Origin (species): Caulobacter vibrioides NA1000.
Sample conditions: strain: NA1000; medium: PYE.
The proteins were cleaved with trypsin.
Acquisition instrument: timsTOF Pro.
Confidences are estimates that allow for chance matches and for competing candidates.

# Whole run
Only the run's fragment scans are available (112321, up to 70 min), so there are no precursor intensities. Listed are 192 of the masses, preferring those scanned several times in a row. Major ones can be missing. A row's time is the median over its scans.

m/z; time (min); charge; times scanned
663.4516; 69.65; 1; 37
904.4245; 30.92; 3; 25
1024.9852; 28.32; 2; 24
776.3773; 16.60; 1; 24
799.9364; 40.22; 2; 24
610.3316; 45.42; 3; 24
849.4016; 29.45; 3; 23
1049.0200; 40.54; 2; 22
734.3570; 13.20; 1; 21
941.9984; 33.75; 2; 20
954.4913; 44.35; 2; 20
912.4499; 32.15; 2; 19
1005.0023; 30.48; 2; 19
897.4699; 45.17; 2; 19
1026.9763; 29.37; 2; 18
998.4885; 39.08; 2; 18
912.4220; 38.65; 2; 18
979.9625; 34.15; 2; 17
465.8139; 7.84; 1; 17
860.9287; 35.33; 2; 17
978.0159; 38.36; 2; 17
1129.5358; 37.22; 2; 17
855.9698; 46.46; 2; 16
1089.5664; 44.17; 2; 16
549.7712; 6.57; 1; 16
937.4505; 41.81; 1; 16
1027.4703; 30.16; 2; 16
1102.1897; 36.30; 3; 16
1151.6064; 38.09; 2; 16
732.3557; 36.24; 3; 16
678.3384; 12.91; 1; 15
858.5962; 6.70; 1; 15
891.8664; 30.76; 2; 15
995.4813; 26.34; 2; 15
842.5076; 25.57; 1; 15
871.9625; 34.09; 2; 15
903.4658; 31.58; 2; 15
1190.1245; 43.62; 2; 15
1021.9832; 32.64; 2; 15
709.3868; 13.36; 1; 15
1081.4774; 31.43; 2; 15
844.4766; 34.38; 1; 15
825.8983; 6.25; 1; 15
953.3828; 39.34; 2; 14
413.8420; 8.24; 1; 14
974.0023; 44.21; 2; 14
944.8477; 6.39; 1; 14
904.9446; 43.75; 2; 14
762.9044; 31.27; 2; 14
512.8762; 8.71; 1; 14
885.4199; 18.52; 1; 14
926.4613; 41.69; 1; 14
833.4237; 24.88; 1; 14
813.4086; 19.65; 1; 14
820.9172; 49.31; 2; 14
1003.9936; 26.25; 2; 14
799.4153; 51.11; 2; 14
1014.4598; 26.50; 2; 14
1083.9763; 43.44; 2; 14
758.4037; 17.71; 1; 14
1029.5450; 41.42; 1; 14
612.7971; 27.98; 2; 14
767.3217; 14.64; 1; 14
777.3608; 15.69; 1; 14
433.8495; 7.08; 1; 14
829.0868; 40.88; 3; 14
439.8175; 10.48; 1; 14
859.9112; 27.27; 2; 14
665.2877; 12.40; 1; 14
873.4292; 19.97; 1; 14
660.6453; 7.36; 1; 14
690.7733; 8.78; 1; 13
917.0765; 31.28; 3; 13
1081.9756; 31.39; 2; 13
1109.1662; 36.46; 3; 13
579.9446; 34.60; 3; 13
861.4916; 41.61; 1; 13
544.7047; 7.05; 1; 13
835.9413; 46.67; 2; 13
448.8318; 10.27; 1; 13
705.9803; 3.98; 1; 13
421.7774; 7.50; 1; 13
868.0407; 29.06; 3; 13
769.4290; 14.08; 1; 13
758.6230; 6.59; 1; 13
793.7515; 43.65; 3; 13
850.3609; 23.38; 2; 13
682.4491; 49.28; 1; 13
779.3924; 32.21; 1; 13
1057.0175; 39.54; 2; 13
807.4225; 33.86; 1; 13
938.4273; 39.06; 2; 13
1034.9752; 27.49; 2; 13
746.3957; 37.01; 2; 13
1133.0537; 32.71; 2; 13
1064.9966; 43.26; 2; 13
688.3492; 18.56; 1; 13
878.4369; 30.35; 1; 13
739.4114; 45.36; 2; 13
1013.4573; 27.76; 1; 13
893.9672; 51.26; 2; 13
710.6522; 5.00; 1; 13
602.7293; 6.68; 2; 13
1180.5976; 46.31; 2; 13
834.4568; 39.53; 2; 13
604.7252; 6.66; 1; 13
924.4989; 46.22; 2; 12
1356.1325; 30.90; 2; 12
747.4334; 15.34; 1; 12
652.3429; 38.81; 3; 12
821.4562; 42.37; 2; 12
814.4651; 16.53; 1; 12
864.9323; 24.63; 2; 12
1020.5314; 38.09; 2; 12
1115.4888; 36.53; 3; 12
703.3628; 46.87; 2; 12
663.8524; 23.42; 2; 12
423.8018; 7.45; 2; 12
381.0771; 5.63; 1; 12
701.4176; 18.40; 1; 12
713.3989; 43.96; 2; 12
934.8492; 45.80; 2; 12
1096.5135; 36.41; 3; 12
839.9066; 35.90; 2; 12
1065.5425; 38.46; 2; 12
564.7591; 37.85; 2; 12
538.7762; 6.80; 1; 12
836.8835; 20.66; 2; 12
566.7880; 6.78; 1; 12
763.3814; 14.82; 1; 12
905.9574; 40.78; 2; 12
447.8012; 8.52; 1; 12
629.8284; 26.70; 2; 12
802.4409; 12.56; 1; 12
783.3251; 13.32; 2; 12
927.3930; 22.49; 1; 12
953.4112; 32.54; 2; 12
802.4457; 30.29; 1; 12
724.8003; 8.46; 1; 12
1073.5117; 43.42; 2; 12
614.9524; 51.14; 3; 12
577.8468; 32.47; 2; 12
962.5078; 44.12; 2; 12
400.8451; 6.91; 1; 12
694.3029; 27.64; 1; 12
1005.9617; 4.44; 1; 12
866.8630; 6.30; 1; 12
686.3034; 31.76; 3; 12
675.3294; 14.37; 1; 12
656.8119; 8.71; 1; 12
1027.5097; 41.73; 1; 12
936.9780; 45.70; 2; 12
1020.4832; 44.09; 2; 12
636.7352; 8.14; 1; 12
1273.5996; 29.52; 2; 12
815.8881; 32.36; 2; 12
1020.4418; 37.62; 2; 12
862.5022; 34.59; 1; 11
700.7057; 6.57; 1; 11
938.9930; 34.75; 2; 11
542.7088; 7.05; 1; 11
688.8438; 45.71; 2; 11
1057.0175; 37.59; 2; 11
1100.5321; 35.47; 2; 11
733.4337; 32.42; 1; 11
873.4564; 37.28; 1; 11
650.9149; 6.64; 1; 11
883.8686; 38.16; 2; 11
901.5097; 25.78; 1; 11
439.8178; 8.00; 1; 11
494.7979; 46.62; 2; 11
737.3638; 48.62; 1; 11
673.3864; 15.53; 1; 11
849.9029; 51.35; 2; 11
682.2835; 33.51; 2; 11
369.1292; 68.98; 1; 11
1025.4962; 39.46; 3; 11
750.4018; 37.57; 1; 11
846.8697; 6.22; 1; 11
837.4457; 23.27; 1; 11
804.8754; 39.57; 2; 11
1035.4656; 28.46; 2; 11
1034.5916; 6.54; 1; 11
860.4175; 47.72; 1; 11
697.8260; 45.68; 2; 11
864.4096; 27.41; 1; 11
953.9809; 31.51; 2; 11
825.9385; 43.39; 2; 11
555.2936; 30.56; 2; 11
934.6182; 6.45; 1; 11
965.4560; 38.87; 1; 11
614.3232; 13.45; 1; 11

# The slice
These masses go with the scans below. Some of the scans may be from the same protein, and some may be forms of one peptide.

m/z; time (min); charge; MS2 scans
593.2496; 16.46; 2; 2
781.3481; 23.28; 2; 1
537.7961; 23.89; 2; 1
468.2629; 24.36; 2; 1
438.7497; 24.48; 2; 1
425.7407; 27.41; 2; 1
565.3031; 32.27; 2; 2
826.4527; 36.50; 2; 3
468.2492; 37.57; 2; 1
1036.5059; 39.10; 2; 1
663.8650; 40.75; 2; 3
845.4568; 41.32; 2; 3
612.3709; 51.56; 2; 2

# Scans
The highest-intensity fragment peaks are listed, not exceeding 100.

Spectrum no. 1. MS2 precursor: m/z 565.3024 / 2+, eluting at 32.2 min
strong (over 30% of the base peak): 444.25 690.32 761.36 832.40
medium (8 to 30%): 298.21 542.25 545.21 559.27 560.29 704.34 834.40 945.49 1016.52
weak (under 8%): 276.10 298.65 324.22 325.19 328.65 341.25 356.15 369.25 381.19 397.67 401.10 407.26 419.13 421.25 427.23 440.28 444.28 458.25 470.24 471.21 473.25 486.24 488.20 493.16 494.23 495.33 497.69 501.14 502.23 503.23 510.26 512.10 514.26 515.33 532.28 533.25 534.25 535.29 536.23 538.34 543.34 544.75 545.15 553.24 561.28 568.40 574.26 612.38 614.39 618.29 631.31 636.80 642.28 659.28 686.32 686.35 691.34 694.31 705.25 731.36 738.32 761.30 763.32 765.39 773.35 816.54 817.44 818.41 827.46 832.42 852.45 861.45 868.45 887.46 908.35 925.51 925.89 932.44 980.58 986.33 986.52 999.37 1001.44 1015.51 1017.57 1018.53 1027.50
Call: LALAAMDPTAR
Certainty: almost certain
Alternative assignments: nothing close
From: Probable nicotinate-nucleotide pyrophosphorylase [carboxylating] (CCNA_03009, A0A0H3CB69)
Peak annotations: 298.21 [b3], 369.25 [b4], 381.19 [y7 2+], 427.23 [y4-NH3], 444.25 [y4], 473.25 [y9 2+], 542.25 [y5-NH3], 559.27 [y5], 686.35 [b7], 690.32 [y6], 761.36 [y7], 765.39 [b8-H2O], 832.40 [y8], 945.49 [y9], 1016.52 [y10]

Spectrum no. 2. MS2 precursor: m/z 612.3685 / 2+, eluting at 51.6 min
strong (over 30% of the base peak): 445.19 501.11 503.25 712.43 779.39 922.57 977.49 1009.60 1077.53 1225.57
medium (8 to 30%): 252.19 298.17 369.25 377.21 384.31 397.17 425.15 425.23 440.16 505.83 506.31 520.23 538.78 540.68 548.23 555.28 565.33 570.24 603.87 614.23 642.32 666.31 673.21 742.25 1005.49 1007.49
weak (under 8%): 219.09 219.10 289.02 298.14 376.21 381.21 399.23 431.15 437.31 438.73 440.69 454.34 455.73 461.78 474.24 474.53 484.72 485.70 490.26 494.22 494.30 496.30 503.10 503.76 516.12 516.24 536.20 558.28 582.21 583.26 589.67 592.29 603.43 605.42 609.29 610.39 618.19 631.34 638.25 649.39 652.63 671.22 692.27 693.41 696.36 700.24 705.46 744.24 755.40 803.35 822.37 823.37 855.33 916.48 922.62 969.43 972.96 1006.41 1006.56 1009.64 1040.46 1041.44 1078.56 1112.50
Call: TLSPLPDLLVR
Certainty: more likely than not
Alternative assignments: nothing close
From: Probable nicotinate-nucleotide pyrophosphorylase [carboxylating] (CCNA_03009, A0A0H3CB69), if the peptide is right
Peak annotations: 381.21 [b4-H2O], 399.23 [b4], 461.78 [y8 2+], 494.30 [b5-H2O], 496.30 [y9-H2O 2+], 712.43 [y6], 922.57 [y8], 1009.60 [y9]

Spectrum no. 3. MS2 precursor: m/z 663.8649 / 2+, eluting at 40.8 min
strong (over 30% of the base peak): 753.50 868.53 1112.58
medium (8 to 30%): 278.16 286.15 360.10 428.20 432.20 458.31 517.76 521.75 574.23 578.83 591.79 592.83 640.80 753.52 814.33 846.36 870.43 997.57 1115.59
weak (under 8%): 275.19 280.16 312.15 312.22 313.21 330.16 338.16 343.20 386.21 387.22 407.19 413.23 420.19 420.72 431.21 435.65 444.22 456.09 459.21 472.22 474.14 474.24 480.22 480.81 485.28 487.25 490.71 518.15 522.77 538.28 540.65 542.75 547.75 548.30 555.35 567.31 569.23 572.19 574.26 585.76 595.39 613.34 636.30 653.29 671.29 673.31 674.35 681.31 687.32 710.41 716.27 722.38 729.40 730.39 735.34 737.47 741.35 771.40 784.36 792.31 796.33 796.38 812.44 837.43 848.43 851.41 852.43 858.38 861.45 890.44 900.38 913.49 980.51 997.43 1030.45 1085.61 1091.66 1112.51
Call: TLDEDPVVLGLR
Certainty: almost certain
Alternative assignments: nothing close
From: Carbon-nitrogen hydrolase family protein (CCNA_00871, A0A0H3C805)
Peak annotations: 312.15 [b3-H2O], 330.16 [b3], 360.10 [internal-DED], 458.31 [y4], 459.21 [b4], 574.23 [b5], 613.34 [y11 2+], 653.29 [b6-H2O], 671.29 [b6], 753.50 [y7], 851.41 [b8-H2O], 868.53 [y8], 997.57 [y9], 1112.58 [y10]

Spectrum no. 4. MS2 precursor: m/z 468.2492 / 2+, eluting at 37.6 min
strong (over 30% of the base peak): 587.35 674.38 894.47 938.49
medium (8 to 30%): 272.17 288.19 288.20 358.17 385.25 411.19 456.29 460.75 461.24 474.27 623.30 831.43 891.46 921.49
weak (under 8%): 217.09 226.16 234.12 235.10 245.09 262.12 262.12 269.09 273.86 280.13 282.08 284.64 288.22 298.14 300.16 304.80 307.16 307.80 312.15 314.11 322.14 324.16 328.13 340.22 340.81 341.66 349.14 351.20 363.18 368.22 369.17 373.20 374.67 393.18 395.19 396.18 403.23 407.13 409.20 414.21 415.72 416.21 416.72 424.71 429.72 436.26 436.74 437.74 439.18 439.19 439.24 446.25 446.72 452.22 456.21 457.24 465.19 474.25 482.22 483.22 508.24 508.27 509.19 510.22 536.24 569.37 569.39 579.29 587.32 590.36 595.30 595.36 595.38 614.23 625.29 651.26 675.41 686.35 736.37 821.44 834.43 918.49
Call: NFSLADLR
Certainty: almost certain
Alternative assignments: nothing close
From: Probable nicotinate-nucleotide pyrophosphorylase [carboxylating] (CCNA_03009, A0A0H3CB69)
Peak annotations: 234.12 [a2], 245.09 [b2-NH3], 262.12 [b2], 288.20 [y2], 300.16 [internal-LAD], 349.14 [b3], 403.23 [y3], 457.24 [y4-NH3], 474.27 [y4], 587.35 [y5], 674.38 [y6], 821.44 [y7]

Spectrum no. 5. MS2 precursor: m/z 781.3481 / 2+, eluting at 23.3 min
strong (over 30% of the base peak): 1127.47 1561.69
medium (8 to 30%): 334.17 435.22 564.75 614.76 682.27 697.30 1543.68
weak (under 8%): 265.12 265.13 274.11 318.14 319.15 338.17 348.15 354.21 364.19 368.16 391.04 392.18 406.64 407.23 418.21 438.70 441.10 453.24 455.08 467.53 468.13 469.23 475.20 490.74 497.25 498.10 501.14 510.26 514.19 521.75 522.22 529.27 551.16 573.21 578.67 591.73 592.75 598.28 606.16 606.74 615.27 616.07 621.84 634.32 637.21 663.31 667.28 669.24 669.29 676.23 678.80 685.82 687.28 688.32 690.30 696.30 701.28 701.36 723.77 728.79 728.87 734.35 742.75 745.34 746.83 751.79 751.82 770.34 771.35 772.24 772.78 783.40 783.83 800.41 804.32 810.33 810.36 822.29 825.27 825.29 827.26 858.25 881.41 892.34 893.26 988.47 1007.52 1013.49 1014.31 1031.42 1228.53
Call: AVYTPGYQGGDDYR
Certainty: more likely than not
Alternative assignments: nothing close
From: Putative outer membrane protein CC_0351 (CC_0351, Q9AB80), if the peptide is right
Peak annotations: 318.14 [internal-PGY], 334.17 [b3], 364.19 [internal-VYT], 407.23 [a4], 435.22 [b4], 614.76 [y11 2+], 682.27 [y6], 687.28 [y12-H2O 2+], 696.30 [y12 2+], 734.35 [b7-H2O], 810.33 [y7], 1127.47 [y10], 1228.53 [y11], 1561.69 [prec]

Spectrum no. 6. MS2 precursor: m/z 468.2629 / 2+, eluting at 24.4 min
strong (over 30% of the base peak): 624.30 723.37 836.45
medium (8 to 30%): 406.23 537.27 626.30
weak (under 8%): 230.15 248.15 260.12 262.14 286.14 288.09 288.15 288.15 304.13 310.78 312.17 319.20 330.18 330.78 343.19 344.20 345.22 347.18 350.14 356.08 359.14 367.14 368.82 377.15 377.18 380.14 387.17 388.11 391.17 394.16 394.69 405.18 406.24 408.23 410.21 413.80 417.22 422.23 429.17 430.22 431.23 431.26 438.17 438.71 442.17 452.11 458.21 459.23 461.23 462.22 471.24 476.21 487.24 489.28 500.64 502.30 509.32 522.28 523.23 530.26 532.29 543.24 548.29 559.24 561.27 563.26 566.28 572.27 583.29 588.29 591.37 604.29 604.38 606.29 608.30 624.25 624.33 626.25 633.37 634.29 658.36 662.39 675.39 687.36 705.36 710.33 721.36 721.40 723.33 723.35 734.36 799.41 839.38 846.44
Call: VLVSMSATK
Certainty: almost certain
Alternative assignments: nothing close
From: Putative outer membrane protein CC_0351 (CC_0351, Q9AB80)
Peak annotations: 230.15 [y2-H2O], 260.12 [internal-SAT], 319.20 [y3], 377.15 [internal-SMSA], 405.18 [internal-VSMS], 406.23 [y4], 431.23 [internal-LVSM], 537.27 [y5], 606.29 [y6-H2O], 624.30 [y6], 705.36 [y7-H2O], 723.37 [y7], 836.45 [y8]

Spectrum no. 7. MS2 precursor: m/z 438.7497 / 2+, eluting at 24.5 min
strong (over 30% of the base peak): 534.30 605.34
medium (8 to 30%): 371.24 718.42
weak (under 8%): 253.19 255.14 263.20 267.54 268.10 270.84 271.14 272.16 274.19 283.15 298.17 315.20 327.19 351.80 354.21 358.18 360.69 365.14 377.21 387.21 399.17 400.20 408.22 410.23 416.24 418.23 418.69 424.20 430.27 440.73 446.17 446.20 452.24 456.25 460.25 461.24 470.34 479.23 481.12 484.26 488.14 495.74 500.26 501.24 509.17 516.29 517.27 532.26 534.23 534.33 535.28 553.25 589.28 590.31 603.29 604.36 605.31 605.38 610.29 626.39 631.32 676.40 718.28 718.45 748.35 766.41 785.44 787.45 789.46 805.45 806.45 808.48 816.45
Call: ASLAYPVR
Certainty: almost certain
Alternative assignments: nothing close
From: Putative outer membrane protein CC_0351 (CC_0351, Q9AB80)
Peak annotations: 272.16 [b3], 274.19 [y2], 354.21 [y3-NH3], 371.24 [y3], 516.29 [y4-H2O], 517.27 [y4-NH3], 534.30 [y4], 605.34 [y5], 718.42 [y6], 787.45 [y7-H2O], 805.45 [y7]

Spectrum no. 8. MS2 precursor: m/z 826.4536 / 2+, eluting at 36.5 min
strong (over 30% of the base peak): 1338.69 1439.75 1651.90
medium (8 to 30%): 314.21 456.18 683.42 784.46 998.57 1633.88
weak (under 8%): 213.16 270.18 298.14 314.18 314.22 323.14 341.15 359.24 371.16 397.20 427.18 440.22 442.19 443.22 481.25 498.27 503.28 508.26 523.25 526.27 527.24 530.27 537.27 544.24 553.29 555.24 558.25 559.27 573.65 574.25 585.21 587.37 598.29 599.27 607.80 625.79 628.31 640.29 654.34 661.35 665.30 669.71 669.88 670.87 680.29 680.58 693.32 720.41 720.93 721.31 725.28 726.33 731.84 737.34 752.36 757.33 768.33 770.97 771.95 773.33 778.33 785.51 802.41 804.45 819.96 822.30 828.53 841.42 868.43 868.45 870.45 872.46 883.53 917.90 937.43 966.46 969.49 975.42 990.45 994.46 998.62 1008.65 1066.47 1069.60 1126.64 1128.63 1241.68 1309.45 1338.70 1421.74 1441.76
Call: IVTPDGADVTPGAVLAR
Certainty: almost certain
Alternative assignments: nothing close
From: Probable nicotinate-nucleotide pyrophosphorylase [carboxylating] (CCNA_03009, A0A0H3CB69)
Peak annotations: 213.16 [b2], 314.21 [b3], 359.24 [y3], 371.16 [internal-TPDG], 555.24 [internal-PDGADV], 654.34 [b7], 661.35 [y14-NH3 2+], 683.42 [y7], 784.46 [y8], 868.43 [b9], 883.53 [y9], 969.49 [b10], 998.57 [y10], 1069.60 [y11], 1126.64 [y12], 1338.70 [y14], 1421.74 [y15-H2O], 1439.75 [y15], 1651.90 [prec]

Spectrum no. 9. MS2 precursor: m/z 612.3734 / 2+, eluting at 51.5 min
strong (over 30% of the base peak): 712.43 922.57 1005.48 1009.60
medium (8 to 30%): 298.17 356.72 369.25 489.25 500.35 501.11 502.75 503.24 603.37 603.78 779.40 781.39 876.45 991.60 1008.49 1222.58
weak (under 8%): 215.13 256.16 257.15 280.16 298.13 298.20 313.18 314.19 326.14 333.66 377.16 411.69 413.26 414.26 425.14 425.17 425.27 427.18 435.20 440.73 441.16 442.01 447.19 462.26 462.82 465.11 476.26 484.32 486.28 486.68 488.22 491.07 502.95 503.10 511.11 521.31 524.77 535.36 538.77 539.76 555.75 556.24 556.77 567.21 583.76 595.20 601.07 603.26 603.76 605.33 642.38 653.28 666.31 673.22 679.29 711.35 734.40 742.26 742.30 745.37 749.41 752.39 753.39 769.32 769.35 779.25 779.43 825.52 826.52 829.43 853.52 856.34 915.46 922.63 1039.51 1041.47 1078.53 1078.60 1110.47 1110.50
Call: TLSPLPDLLVR
Certainty: highly likely
Alternative assignments: nothing close
From: Probable nicotinate-nucleotide pyrophosphorylase [carboxylating] (CCNA_03009, A0A0H3CB69)
Peak annotations: 215.13 [b2], 280.16 [internal-LSP-H2O], 298.17 [internal-LSP], 356.72 [y6 2+], 413.26 [y7 2+], 500.35 [y4], 603.37 [prec-H2O 2+], 712.43 [y6], 825.52 [y7], 922.57 [y8], 991.60 [y9-H2O], 1009.60 [y9]

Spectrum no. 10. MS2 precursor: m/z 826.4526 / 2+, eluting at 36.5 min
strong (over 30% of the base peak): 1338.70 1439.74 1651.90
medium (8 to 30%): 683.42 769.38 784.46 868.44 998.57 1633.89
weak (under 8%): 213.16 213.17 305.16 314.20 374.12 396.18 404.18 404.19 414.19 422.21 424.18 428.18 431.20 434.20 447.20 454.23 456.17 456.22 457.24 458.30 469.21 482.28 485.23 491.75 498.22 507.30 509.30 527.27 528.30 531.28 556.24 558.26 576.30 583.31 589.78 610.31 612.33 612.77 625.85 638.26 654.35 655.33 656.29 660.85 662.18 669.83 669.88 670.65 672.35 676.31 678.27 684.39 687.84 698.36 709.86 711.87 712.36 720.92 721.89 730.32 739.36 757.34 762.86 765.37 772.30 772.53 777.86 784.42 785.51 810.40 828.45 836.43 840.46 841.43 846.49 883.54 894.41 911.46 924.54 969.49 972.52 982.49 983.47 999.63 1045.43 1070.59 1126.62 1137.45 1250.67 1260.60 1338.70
The same precursor as scan 8 and at about the same time. Shared peaks include that scan's b10, y7, y8, y9, y10, y12, y14 and y15.
Call: IVTPDGADVTPGAVLAR
Certainty: almost certain
Alternative assignments: nothing close
From: Probable nicotinate-nucleotide pyrophosphorylase [carboxylating] (CCNA_03009, A0A0H3CB69)
Peak annotations: 213.16 [b2], 314.20 [b3], 456.17 [internal-PDGAD], 458.30 [y4], 509.30 [internal-PGAVLA], 583.31 [b6], 612.33 [y13-H2O 2+], 654.35 [b7], 660.85 [y14-H2O 2+], 683.42 [y7], 711.87 [y15-NH3 2+], 769.38 [b8], 784.46 [y8], 868.44 [b9], 883.54 [y9], 969.49 [b10], 998.57 [y10], 1126.62 [y12], 1338.70 [y14], 1439.74 [y15], 1651.90 [prec]

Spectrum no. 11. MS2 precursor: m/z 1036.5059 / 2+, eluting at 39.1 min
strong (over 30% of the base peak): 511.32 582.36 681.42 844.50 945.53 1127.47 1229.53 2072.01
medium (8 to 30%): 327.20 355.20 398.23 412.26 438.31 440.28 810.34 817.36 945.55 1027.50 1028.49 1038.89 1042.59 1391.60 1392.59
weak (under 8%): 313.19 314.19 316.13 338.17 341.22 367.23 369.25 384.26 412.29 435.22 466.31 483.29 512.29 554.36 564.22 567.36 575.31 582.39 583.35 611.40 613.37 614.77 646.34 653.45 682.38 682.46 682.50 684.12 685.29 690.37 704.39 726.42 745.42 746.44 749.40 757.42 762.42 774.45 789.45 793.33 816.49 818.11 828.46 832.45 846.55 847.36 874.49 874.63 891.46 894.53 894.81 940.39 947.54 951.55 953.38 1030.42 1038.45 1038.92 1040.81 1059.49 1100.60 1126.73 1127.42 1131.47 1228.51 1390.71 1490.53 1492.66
Call: AVVGIAAVYTPGYQGGDDYR
Certainty: highly likely
Alternative assignments: nothing close
From: Putative outer membrane protein CC_0351 (CC_0351, Q9AB80)
Peak annotations: 313.19 [internal-GIAA], 327.20 [b4], 341.22 [internal-VGIA], 369.25 [internal-VVGI], 412.29 [a5], 435.22 [internal-AVYT], 440.28 [b5], 511.32 [b6], 554.36 [a7], 582.36 [b7], 614.77 [y11 2+], 681.42 [b8], 810.34 [y7], 816.49 [a9], 844.50 [b9], 945.53 [b10], 1027.50 [prec-H2O 2+], 1030.42 [y9], 1042.59 [b11], 1127.47 [y10], 1228.51 [y11], 1391.60 [y12], 2072.01 [prec]

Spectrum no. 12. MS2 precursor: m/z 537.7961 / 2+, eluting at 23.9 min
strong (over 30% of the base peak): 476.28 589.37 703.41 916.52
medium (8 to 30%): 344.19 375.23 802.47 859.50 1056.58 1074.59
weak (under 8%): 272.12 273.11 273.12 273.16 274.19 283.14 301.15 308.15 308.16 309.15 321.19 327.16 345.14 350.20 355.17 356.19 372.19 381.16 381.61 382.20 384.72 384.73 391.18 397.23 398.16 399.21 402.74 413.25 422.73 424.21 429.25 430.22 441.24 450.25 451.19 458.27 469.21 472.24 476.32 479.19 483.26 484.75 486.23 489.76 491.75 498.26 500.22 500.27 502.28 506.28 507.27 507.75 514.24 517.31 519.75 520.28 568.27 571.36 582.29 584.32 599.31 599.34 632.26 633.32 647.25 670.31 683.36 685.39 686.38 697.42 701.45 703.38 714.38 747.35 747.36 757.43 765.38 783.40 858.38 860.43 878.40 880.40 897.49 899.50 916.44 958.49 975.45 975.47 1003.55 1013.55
Call: ASGGVNLTTVR
Certainty: almost certain
Alternative assignments: nothing close
From: Probable nicotinate-nucleotide pyrophosphorylase [carboxylating] (CCNA_03009, A0A0H3CB69)
Peak annotations: 273.12 [b4], 274.19 [y2], 301.15 [internal-SGGV], 372.19 [b5], 375.23 [y3], 450.25 [y9-NH3 2+], 458.27 [y4-H2O], 469.21 [b6-NH3], 476.28 [y4], 486.23 [b6], 502.28 [y10 2+], 571.36 [y5-H2O], 582.29 [b7-NH3], 589.37 [y5], 599.31 [b7], 685.39 [y6-H2O], 686.38 [y6-NH3], 703.41 [y6], 783.40 [b9-H2O], 802.47 [y7], 859.50 [y8], 899.50 [y9-NH3], 916.52 [y9], 1003.55 [y10], 1074.59 [prec]

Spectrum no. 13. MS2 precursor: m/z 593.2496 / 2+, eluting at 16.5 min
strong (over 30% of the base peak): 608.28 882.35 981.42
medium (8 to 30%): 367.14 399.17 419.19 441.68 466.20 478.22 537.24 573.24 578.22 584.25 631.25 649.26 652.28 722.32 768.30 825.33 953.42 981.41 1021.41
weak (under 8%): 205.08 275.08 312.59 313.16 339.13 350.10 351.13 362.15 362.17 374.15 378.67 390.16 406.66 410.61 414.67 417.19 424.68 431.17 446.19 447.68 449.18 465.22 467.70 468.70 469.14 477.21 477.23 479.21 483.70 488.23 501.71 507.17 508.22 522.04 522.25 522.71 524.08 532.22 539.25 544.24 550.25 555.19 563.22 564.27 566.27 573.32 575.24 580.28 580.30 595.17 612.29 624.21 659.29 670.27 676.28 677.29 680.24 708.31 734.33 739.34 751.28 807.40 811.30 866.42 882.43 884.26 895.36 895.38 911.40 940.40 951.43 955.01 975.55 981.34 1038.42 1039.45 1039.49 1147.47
Call: DNHVAAC[+57.0215]GGVGE
Certainty: almost certain
Alternative assignments: nothing close
From: Probable nicotinate-nucleotide pyrophosphorylase [carboxylating] (CCNA_03009, A0A0H3CB69)
Peak annotations: 205.08 [y2], 275.08 [internal-C[+57.0215]GG], 350.10 [b3-NH3], 367.14 [b3], 374.15 [internal-C[+57.0215]GGV], 441.68 [b9 2+], 449.18 [b4-NH3], 466.20 [b4], 537.24 [b5], 578.22 [y6], 580.28 [a6], 584.25 [prec-H2O 2+], 608.28 [b6], 631.25 [y7-H2O], 649.26 [y7], 751.28 [b7-NH3], 768.30 [b7], 825.33 [b8], 882.35 [b9], 953.42 [a10], 981.42 [b10], 1021.41 [b11-NH3]

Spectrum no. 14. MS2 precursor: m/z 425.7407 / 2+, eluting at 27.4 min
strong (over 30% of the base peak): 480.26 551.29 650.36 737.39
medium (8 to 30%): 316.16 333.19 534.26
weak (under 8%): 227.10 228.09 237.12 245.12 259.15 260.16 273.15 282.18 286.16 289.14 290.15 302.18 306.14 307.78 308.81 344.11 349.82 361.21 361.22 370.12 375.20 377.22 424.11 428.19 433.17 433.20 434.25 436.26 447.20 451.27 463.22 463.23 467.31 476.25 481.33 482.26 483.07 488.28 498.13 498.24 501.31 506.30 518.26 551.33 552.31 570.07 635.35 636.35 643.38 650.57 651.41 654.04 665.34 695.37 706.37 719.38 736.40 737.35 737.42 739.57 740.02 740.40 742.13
Call: LSVAFASR
Certainty: almost certain
Alternative assignments: nothing close
From: Probable nicotinate-nucleotide pyrophosphorylase [carboxylating] (CCNA_03009, A0A0H3CB69)
Peak annotations: 245.12 [y2-NH3], 282.18 [b3-H2O], 290.15 [internal-AFA], 316.16 [y3-NH3], 333.19 [y3], 463.23 [y4-NH3], 480.26 [y4], 534.26 [y5-NH3], 551.29 [y5], 650.36 [y6], 719.38 [y7-H2O], 737.39 [y7]

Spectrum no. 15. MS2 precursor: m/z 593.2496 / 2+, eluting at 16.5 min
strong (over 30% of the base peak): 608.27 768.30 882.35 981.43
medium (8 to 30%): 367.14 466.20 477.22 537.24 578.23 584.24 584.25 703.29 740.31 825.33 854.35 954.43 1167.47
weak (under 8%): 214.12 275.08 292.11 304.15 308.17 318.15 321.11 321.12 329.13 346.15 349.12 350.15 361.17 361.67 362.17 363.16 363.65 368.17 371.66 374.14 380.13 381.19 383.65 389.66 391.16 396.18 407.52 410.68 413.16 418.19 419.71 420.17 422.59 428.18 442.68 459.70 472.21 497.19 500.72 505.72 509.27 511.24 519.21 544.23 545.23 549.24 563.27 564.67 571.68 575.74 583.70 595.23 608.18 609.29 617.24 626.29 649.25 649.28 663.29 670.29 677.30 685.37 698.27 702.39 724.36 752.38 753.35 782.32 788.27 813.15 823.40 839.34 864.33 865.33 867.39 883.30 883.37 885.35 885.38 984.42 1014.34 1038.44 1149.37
Same precursor as scan 13 and at about the same time. Recurring here: scan 13's b5, b6, b7, b8, b9, b10, y6 and y7.
Call: DNHVAAC[+57.0215]GGVGE
Certainty: almost certain
Alternative assignments: nothing close
From: Probable nicotinate-nucleotide pyrophosphorylase [carboxylating] (CCNA_03009, A0A0H3CB69)
Peak annotations: 214.12 [internal-GGV], 275.08 [internal-C[+57.0215]GG], 304.15 [y3], 349.12 [b3-H2O], 361.17 [y4], 367.14 [b3], 413.16 [b8 2+], 418.19 [y5], 466.20 [b4], 537.24 [b5], 578.23 [y6], 584.24 [prec-H2O 2+], 608.27 [b6], 649.25 [y7], 740.31 [a7], 768.30 [b7], 825.33 [b8], 854.35 [a9], 864.33 [b9-H2O], 865.33 [b9-NH3], 882.35 [b9], 981.43 [b10], 1038.44 [b11]

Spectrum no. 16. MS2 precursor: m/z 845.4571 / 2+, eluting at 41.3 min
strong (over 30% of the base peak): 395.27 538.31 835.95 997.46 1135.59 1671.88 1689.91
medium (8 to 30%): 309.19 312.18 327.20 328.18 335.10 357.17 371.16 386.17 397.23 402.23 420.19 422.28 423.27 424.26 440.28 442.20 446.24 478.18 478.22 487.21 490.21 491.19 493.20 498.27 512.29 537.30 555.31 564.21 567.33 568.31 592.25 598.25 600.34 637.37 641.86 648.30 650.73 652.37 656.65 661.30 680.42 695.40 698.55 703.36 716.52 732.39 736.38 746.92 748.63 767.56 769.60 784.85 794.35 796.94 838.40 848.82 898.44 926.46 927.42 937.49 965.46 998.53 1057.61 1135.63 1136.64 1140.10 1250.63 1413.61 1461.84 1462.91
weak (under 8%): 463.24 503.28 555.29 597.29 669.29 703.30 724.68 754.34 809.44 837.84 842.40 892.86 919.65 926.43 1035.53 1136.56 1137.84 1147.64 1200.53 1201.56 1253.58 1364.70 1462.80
Call: QVVIDPTGAIVATYDK
Certainty: almost certain
Alternative assignments: nothing close
From: Carbon-nitrogen hydrolase family protein (CCNA_00871, A0A0H3C805)
Peak annotations: 309.19 [b3-H2O], 327.20 [b3], 422.28 [b4-H2O], 423.27 [b4-NH3], 440.28 [b4], 537.30 [b5-H2O], 555.31 [b5], 568.31 [y11 2+], 597.29 [y5], 652.37 [b6], 736.38 [b7-NH3], 809.44 [y7], 937.49 [y9], 1135.59 [y11], 1147.64 [b12-NH3], 1250.63 [y12], 1462.80 [y14], 1689.91 [prec]

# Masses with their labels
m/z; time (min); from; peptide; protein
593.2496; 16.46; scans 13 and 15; DNHVAAC[+57.0215]GGVGE; Probable nicotinate-nucleotide pyrophosphorylase [carboxylating] (A0A0H3CB69)
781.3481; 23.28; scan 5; AVYTPGYQGGDDYR (uncertain); CC_0351, if the peptide is right
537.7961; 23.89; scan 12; ASGGVNLTTVR; Probable nicotinate-nucleotide pyrophosphorylase [carboxylating] (A0A0H3CB69)
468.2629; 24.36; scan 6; VLVSMSATK; CC_0351
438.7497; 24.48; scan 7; ASLAYPVR; CC_0351
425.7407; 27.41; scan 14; LSVAFASR; Probable nicotinate-nucleotide pyrophosphorylase [carboxylating] (A0A0H3CB69)
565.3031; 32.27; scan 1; LALAAMDPTAR; Probable nicotinate-nucleotide pyrophosphorylase [carboxylating] (A0A0H3CB69)
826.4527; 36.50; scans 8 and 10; IVTPDGADVTPGAVLAR; Probable nicotinate-nucleotide pyrophosphorylase [carboxylating] (A0A0H3CB69)
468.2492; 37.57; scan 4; NFSLADLR; Probable nicotinate-nucleotide pyrophosphorylase [carboxylating] (A0A0H3CB69)
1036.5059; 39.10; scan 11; AVVGIAAVYTPGYQGGDDYR; CC_0351
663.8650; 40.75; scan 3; TLDEDPVVLGLR; Carbon-nitrogen hydrolase family protein (A0A0H3C805)
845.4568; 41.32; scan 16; QVVIDPTGAIVATYDK; Carbon-nitrogen hydrolase family protein (A0A0H3C805)
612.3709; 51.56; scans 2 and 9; TLSPLPDLLVR; Probable nicotinate-nucleotide pyrophosphorylase [carboxylating] (A0A0H3CB69)

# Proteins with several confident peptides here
- Scans 1, 4, 8, 9, 10, 12, 13, 14 and 15: 7 peptides of Probable nicotinate-nucleotide pyrophosphorylase [carboxylating] (CCNA_03009, A0A0H3CB69). These scans cover residues 2-12, 41-48, 61-71, 74-90, 171-182, 222-229 and 243-253 of its 282 residues. Scan 2 may belong here too.
- Scans 3 and 16: 2 peptides of Carbon-nitrogen hydrolase family protein (CCNA_00871, A0A0H3C805). These scans cover residues 64-75 and 104-119 of its 283 residues.
- Scans 6, 7 and 11: 3 peptides of Putative outer membrane protein CC_0351 (CC_0351, Q9AB80). These scans cover residues 34-53, 126-134 and 147-154 of its 254 residues. Scan 5 may belong here too.